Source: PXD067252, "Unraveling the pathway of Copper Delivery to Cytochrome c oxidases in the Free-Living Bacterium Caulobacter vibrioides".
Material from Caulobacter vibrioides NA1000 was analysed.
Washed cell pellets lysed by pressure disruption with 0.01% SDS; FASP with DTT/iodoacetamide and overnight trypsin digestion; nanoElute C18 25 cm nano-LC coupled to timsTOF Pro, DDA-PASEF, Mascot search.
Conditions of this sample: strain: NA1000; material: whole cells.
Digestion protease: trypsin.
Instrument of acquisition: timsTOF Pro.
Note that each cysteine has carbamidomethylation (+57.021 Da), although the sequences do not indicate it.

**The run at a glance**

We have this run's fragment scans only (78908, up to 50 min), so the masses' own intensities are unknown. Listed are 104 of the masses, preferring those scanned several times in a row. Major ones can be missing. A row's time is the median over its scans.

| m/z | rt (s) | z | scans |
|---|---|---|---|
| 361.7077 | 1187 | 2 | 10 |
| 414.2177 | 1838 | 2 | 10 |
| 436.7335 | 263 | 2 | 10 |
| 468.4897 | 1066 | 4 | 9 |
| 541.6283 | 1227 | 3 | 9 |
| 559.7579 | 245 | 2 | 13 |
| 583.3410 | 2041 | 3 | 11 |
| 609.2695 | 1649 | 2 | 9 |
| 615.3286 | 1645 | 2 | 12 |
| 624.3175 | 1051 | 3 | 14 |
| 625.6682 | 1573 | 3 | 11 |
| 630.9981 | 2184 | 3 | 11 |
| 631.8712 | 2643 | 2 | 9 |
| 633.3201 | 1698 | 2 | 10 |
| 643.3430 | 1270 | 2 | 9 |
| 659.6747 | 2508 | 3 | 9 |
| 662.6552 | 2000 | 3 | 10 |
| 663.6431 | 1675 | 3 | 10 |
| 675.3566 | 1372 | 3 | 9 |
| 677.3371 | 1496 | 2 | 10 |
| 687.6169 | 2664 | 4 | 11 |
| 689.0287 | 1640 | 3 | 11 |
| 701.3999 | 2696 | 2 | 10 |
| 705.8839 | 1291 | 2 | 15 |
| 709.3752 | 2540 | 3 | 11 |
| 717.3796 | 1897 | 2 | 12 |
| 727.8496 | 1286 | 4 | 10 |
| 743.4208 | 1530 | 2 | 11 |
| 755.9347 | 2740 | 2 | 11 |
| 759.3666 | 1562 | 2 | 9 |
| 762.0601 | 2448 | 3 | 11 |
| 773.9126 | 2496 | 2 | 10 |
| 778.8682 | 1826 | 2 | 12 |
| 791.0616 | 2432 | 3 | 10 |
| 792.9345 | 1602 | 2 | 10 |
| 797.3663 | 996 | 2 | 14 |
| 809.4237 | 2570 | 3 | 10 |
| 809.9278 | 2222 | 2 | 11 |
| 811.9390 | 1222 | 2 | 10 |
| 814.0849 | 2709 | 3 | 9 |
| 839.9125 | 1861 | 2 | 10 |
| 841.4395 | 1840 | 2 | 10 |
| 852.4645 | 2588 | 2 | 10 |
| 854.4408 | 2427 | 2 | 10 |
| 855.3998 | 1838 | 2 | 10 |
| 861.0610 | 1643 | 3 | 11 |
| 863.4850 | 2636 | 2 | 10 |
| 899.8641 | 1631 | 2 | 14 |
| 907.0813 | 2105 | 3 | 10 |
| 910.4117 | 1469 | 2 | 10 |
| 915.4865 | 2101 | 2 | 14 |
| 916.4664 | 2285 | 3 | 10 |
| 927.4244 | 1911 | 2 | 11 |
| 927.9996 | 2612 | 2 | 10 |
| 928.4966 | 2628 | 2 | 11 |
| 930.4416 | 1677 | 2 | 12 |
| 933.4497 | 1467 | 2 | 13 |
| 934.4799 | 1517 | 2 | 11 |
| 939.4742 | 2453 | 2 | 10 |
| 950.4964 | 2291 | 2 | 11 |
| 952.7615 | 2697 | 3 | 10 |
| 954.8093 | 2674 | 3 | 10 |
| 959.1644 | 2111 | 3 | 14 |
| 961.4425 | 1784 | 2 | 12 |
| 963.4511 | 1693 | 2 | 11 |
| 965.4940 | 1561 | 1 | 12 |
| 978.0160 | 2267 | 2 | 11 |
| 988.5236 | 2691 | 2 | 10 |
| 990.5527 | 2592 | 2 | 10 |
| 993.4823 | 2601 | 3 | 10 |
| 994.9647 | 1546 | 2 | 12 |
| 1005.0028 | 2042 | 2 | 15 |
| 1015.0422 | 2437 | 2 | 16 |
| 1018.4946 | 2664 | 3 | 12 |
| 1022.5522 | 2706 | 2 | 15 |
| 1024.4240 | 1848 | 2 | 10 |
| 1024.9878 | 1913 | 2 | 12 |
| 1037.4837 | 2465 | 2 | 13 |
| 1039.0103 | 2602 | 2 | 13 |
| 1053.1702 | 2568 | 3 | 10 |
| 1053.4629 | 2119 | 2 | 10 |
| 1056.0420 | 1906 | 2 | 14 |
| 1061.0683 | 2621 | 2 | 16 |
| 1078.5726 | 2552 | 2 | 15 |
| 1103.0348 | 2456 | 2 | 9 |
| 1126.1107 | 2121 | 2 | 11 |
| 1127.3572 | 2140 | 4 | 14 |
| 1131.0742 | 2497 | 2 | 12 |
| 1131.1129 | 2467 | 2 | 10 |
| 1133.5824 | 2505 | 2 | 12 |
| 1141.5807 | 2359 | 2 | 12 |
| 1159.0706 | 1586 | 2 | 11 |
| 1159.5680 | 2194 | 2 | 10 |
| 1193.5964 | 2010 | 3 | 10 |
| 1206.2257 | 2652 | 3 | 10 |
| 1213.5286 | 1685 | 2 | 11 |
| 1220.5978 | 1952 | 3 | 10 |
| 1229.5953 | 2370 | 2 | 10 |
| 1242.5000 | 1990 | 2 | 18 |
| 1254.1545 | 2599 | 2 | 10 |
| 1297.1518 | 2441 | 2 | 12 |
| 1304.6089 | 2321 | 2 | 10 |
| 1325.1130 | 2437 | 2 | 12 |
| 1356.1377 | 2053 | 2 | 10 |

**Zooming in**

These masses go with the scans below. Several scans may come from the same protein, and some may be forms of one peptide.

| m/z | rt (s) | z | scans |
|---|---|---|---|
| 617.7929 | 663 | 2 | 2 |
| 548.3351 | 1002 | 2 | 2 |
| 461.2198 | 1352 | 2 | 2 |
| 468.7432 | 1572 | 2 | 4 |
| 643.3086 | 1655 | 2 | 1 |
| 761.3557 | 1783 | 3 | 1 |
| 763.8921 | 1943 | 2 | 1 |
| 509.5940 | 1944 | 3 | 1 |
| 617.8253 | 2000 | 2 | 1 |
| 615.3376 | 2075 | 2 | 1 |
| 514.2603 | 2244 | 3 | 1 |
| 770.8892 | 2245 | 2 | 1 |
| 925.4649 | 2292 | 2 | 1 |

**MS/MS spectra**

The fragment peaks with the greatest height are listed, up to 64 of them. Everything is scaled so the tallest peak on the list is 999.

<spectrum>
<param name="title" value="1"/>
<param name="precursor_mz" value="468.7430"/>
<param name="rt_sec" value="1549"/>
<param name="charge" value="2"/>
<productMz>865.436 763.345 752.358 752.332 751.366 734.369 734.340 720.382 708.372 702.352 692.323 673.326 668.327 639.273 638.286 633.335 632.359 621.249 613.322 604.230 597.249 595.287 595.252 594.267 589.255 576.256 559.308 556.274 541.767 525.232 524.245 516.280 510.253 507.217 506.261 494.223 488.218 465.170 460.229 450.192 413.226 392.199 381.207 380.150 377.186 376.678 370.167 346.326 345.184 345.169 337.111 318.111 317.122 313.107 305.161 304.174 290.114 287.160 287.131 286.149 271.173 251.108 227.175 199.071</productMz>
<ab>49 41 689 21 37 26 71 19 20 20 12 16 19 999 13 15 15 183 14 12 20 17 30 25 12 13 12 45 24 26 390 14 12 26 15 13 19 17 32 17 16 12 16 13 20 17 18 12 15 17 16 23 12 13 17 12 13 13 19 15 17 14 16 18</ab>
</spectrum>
Leading candidate: ALLN(+0.98)GYER
Reliability: confident, 99%
From: Homoserine kinase (thrB, B8H4W6)
Interpreted peaks:
- internal LL, 227.18
- y2-H2O, 286.15
- y2-NH3, 287.13
- y6(2+), 376.68
- y3-NH3, 450.19
- precursor-NH3(2+), 460.23
- y4-NH3, 507.22
- y4, 524.25
- b6, 633.34
- y5, 639.27
- y6-H2O, 734.34
- y6, 752.36
- y7, 865.44

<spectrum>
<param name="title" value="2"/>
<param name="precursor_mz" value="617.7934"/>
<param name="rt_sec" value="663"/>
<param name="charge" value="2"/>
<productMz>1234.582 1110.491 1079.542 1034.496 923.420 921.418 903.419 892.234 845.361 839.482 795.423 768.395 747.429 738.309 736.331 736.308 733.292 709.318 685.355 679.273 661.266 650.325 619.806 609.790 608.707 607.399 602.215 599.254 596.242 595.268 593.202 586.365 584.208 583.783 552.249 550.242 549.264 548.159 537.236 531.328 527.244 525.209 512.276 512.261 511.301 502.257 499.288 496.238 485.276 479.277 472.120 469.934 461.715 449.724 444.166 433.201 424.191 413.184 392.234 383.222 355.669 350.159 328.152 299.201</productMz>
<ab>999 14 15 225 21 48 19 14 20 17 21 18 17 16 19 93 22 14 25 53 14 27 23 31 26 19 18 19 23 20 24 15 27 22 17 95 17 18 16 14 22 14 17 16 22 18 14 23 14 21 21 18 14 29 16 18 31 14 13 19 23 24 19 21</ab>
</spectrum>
Leading candidate: AELGKGEAEHGH
Reliability: confident, 99%
From: Nickel-cobalt-cadmium resistance protein NccB (CCNA_02807, A0A0H3CAR8)
Interpreted peaks:
- y3, 350.16
- y8-NH3(2+), 424.19
- b5, 499.29
- y5, 550.24
- y6-H2O, 661.27
- y6, 679.27
- b7, 685.36
- y7, 736.31
- y9-H2O, 903.42
- y9, 921.42
- y10, 1034.50
- precursor, 1234.58

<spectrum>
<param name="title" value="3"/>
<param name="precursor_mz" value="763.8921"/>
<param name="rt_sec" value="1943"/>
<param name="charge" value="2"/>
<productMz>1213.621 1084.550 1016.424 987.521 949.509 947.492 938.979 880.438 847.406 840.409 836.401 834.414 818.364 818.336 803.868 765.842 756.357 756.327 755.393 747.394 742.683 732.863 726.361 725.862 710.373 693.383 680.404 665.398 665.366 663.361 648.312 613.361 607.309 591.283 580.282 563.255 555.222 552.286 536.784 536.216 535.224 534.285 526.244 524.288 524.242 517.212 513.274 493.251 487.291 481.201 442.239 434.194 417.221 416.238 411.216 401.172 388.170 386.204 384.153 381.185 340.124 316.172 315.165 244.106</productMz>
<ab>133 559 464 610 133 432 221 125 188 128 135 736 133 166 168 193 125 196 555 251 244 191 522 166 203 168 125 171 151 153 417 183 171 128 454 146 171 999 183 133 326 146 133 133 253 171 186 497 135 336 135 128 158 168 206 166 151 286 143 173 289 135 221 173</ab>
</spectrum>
Leading candidate: SNLAGHLSVLEACR
Reliability: confident, 99%
From: UDP-N-acetylglucosamine 4-epimerase (CCNA_02463, A0A0H3CC61)
Interpreted peaks:
- b3, 315.17
- b4, 386.20
- y4-H2O, 517.21
- y4, 535.22
- b11-H2O(2+), 552.29
- b6-NH3, 563.26
- b6, 580.28
- y5, 648.31
- y12(2+), 663.36
- y6, 747.39
- y7, 834.41
- y8, 947.49
- y9, 1084.55

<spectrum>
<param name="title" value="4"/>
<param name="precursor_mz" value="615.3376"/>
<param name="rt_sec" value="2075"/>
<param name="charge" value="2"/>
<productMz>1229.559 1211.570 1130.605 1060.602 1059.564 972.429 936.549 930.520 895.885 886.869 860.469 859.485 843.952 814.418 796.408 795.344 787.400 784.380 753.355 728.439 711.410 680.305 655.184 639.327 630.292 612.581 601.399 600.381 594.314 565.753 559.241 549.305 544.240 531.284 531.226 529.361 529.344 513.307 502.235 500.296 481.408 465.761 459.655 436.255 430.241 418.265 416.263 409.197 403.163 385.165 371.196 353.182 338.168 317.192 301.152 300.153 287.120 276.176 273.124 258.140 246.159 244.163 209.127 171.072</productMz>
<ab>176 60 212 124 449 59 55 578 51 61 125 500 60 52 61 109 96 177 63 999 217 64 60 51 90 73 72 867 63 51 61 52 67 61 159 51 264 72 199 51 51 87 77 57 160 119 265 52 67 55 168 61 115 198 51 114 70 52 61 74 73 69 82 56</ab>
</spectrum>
Leading candidate: VAEAMQALVAAR
Reliability: confident, 99%
From: Uncharacterized protein (CCNA_03325, A0A0H3CBB1)
Interpreted peaks:
- y2, 246.16
- b3, 300.15
- y3, 317.19
- b4-H2O, 353.18
- b4, 371.20
- internal AEAM, 403.16
- y4, 416.26
- y8(2+), 430.24
- y9(2+), 465.76
- b5, 502.24
- y5, 529.34
- y6, 600.38
- b6, 630.29
- y7-NH3, 711.41
- y7, 728.44
- b8-H2O, 796.41
- b8, 814.42
- y8, 859.49
- y9, 930.52
- y10, 1059.56
- y11, 1130.61

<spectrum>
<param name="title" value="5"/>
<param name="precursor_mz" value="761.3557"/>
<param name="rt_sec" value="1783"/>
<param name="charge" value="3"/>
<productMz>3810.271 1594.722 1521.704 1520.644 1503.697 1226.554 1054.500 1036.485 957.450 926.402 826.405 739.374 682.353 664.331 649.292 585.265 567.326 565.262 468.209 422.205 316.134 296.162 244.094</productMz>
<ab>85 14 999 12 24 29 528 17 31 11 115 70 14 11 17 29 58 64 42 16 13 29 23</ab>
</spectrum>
Leading candidate: none found

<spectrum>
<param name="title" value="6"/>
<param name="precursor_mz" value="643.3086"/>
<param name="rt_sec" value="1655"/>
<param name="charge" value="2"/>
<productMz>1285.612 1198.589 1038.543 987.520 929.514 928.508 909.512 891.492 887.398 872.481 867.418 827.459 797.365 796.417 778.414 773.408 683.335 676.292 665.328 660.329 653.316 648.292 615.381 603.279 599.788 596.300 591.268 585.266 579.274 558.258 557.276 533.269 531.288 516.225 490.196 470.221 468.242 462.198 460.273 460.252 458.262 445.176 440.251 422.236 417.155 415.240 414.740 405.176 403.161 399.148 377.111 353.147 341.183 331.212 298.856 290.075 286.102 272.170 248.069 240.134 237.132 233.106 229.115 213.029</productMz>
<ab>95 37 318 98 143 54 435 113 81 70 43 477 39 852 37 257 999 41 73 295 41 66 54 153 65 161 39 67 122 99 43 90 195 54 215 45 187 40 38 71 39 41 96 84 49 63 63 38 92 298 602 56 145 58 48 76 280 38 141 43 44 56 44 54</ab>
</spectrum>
Leading candidate: SCELLSQSYAK
Reliability: confident, 99%
From: UDP-N-acetylglucosamine 4-epimerase (CCNA_02463, A0A0H3CC61)
Interpreted peaks:
- b2, 248.07
- b3, 377.11
- internal CEL, 403.16
- a4, 462.20
- y4, 468.24
- b4, 490.20
- y5-NH3, 579.27
- b5-H2O, 585.27
- y5, 596.30
- y10(2+), 599.79
- b5, 603.28
- y6-H2O, 665.33
- y6, 683.34
- y7-H2O, 778.41
- y7, 796.42
- b8-H2O, 887.40
- y8-H2O, 891.49
- y8, 909.51
- y9, 1038.54
- precursor, 1285.61

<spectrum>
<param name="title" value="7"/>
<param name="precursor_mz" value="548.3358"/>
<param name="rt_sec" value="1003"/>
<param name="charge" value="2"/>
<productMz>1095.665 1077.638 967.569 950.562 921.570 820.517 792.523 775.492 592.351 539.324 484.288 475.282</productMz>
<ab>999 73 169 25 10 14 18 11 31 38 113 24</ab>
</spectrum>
Leading candidate: RRPLSPIEK
Reliability: probable, 90%
From: Homoserine kinase (thrB, B8H4W6)
Interpreted peaks:
- b8(2+), 475.28
- precursor-H2O(2+), 539.32
- a7, 792.52
- b7, 820.52
- y8-H2O, 921.57
- precursor, 1095.67

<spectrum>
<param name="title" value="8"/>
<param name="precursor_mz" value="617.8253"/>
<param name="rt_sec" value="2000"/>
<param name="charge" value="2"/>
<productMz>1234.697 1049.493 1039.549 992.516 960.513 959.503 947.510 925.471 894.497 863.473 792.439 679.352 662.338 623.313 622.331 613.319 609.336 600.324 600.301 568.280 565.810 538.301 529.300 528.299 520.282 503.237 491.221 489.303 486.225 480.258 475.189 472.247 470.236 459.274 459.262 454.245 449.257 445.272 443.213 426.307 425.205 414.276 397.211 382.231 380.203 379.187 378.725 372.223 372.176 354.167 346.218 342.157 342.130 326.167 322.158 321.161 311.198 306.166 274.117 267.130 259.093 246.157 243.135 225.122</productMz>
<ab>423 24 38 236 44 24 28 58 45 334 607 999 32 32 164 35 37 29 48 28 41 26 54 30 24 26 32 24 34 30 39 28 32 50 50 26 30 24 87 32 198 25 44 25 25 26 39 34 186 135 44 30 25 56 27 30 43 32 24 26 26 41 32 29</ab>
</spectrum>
Leading candidate: ELEALGYNVAR
Reliability: confident, 99%
From: N-formylglutamate deformylase (CCNA_00780, A0A0H3C4L3)
Interpreted peaks:
- b2-H2O, 225.12
- b2, 243.14
- y2, 246.16
- b3-H2O, 354.17
- b3, 372.18
- b4-H2O, 425.21
- b4, 443.21
- b6, 613.32
- y5, 622.33
- y6, 679.35
- y7, 792.44
- y8, 863.47
- y9, 992.52

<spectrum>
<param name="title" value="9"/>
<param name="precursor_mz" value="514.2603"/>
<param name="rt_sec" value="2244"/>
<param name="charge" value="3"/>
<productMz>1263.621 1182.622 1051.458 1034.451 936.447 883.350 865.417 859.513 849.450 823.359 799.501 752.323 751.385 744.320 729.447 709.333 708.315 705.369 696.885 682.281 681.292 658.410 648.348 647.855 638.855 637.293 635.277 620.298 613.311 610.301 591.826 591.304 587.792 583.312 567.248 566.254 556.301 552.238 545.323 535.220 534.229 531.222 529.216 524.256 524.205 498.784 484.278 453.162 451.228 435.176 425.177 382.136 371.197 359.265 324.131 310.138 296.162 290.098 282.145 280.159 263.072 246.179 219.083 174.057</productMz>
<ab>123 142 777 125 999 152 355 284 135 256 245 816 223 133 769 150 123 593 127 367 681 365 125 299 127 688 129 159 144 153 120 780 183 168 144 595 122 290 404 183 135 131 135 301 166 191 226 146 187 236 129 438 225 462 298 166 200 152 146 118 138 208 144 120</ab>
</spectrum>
Leading candidate: MDIADHEALADLVK
Reliability: confident, 99%
From: UDP-N-acetylglucosamine 4-epimerase (CCNA_02463, A0A0H3CC61)
Interpreted peaks:
- a2, 219.08
- y2, 246.18
- internal ADH, 324.13
- y3, 359.27
- internal DHE, 382.14
- internal HEAL, 451.23
- y5, 545.32
- y11(2+), 591.30
- y12-H2O(2+), 638.86
- y12(2+), 647.86
- y6, 658.41
- y13(2+), 705.37
- y7, 729.45
- b8, 883.35

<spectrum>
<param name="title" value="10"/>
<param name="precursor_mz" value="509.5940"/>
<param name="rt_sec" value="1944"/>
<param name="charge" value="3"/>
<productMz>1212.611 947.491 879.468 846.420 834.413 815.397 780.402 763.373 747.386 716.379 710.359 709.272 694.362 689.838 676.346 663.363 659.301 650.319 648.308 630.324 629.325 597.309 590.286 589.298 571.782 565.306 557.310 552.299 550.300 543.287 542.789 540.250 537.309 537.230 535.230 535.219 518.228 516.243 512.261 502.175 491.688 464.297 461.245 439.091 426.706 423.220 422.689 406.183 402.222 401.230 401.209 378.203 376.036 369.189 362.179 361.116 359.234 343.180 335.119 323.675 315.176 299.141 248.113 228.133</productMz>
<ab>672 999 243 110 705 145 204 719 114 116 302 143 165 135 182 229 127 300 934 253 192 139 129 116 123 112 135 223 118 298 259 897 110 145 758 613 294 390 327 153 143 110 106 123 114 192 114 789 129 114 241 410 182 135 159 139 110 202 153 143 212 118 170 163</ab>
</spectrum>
The same neutral mass as scan 3, in a different charge state and at about the same time. Shared peaks include that scan's y4, y5, y6, y7, y8 and y12(2+).
Leading candidate: SNLAGHLSVLEACR
Reliability: confident, 99%
From: UDP-N-acetylglucosamine 4-epimerase (CCNA_02463, A0A0H3CC61)
Interpreted peaks:
- internal NL, 228.13
- internal EAC, 361.12
- y3, 406.18
- y4, 535.23
- y9(2+), 542.79
- y9(2+)+i, 543.29
- b11-H2O(2+), 552.30
- y5, 648.31
- y12(2+), 663.36
- b7-NH3, 676.35
- y6, 747.39
- b8-NH3, 763.37
- b8, 780.40
- y7, 834.41
- b9, 879.47
- y8, 947.49
- y11, 1212.61
Looks chimeric with: RPDGNIGWIDPER, charge 3, m/z 508.92; its peaks: b3 369.19, y4 516.24, b5 540.25, y5 629.33, b7 710.36

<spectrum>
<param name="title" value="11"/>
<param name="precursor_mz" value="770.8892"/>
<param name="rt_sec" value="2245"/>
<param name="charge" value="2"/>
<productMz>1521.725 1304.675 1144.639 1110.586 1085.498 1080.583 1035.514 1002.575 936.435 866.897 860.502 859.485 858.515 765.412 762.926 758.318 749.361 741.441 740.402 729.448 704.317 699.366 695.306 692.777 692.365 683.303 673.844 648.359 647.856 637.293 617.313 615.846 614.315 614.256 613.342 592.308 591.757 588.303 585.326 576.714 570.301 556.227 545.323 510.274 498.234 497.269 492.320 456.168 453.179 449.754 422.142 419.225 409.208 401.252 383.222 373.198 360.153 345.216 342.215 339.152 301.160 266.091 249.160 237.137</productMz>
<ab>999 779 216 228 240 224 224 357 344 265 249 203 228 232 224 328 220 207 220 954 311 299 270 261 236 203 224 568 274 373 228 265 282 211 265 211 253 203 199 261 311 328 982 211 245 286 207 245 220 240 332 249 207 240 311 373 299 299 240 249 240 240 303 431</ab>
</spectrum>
The same neutral mass as scan 9, in a different charge state and at about the same time. The peaks in common include that scan's y5, y7 and y12(2+).
Leading candidate: MDIADHEALADLVK
Reliability: probable, 90%
From: UDP-N-acetylglucosamine 4-epimerase (CCNA_02463, A0A0H3CC61)
Interpreted peaks:
- b3, 360.15
- y5, 545.32
- b11(2+), 591.76
- y12(2+), 647.86
- y7, 729.45
- y10, 1110.59

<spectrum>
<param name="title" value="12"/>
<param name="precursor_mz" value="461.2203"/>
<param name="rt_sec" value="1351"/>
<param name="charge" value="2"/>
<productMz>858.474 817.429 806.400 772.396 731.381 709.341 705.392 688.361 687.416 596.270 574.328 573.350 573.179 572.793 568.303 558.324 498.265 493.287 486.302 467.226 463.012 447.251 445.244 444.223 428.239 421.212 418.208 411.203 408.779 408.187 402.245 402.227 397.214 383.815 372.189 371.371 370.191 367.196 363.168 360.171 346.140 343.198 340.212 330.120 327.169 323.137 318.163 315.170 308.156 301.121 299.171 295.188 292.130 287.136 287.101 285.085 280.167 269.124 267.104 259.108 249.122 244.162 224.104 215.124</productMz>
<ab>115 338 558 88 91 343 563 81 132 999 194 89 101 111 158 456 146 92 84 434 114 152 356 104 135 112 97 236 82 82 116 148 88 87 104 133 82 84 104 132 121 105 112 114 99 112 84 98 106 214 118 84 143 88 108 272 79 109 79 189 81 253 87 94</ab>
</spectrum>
Leading candidate: DPLEYER
Reliability: confident, 98%
From: Homoserine kinase (thrB, B8H4W6)
Interpreted peaks:
- y2-NH3, 287.14
- b3-H2O, 308.16
- y3, 467.23
- y4, 596.27
- y5, 709.34
- y6, 806.40
Looks chimeric with: NTFINSPK, charge 2, m/z 460.75; its peaks: b3 363.17, y4 445.24, y5 558.32, y6 705.39

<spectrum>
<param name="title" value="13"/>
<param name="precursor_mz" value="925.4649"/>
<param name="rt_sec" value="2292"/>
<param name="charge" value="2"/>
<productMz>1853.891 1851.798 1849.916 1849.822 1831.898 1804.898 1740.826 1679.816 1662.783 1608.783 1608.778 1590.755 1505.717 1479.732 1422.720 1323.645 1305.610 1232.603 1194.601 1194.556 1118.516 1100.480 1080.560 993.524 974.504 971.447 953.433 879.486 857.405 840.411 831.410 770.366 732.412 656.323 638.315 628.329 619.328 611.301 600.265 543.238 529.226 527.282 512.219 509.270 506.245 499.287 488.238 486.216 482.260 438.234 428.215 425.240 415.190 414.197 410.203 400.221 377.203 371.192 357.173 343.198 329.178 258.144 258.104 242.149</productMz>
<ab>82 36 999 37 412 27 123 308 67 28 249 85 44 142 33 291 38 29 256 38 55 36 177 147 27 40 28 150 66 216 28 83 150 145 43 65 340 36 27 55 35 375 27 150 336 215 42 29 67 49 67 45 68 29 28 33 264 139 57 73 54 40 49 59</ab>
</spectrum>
Leading candidate: GIAEGVENSNFLLETEK
Reliability: confident, 99%
From: Homoserine kinase (thrB, B8H4W6)
Interpreted peaks:
- b3, 242.15
- y2-H2O, 258.14
- a4, 343.20
- b4, 371.19
- y3, 377.20
- a5, 400.22
- b5-H2O, 410.20
- b5, 428.22
- y4-H2O, 488.24
- a6, 499.29
- y4, 506.25
- b6-H2O, 509.27
- b6, 527.28
- y5, 619.33
- a7, 628.33
- b7-H2O, 638.32
- b7, 656.32
- y6, 732.41
- b8, 770.37
- y15-H2O(2+), 831.41
- y15(2+), 840.41
- b9, 857.41
- y7, 879.49
- b10-H2O, 953.43
- b10, 971.45
- y8, 993.52
- y9, 1080.56
- b11, 1118.52
- y10, 1194.60
- y11, 1323.65
- y12, 1422.72
- y13, 1479.73
- y14-H2O, 1590.76
- y14, 1608.78
- y15-NH3, 1662.78
- y15, 1679.82
- precursor, 1849.92

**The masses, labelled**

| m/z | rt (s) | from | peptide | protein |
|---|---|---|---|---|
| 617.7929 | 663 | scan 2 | AELGKGEAEHGH | Nickel-cobalt-cadmium resistance protein NccB (A0A0H3CAR8) |
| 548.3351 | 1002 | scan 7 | RRPLSPIEK | thrB |
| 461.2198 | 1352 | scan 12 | DPLEYER | thrB |
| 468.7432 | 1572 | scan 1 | ALLN(+0.98)GYER | thrB |
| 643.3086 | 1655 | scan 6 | SCELLSQSYAK | UDP-N-acetylglucosamine 4-epimerase (A0A0H3CC61) |
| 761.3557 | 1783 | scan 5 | unlabelled | - |
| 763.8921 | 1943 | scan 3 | SNLAGHLSVLEACR | UDP-N-acetylglucosamine 4-epimerase (A0A0H3CC61) |
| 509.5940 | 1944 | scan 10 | SNLAGHLSVLEACR | UDP-N-acetylglucosamine 4-epimerase (A0A0H3CC61) |
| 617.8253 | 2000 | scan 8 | ELEALGYNVAR | N-formylglutamate deformylase (A0A0H3C4L3) |
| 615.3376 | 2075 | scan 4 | VAEAMQALVAAR | Uncharacterized protein (A0A0H3CBB1) |
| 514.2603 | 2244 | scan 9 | MDIADHEALADLVK | UDP-N-acetylglucosamine 4-epimerase (A0A0H3CC61) |
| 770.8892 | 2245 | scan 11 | MDIADHEALADLVK | UDP-N-acetylglucosamine 4-epimerase (A0A0H3CC61) |
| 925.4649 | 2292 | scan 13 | GIAEGVENSNFLLETEK | thrB |

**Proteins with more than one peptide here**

- Scans 1, 7, 12 and 13: 4 peptides of Homoserine kinase (thrB, B8H4W6). These scans cover residues 29-45, 247-263 and 298-304 of its 317 residues.
- Scans 3, 6, 9, 10 and 11: 3 peptides of UDP-N-acetylglucosamine 4-epimerase (CCNA_02463, A0A0H3CC61). These scans cover residues 63-76, 105-118 and 163-173 of its 324 residues.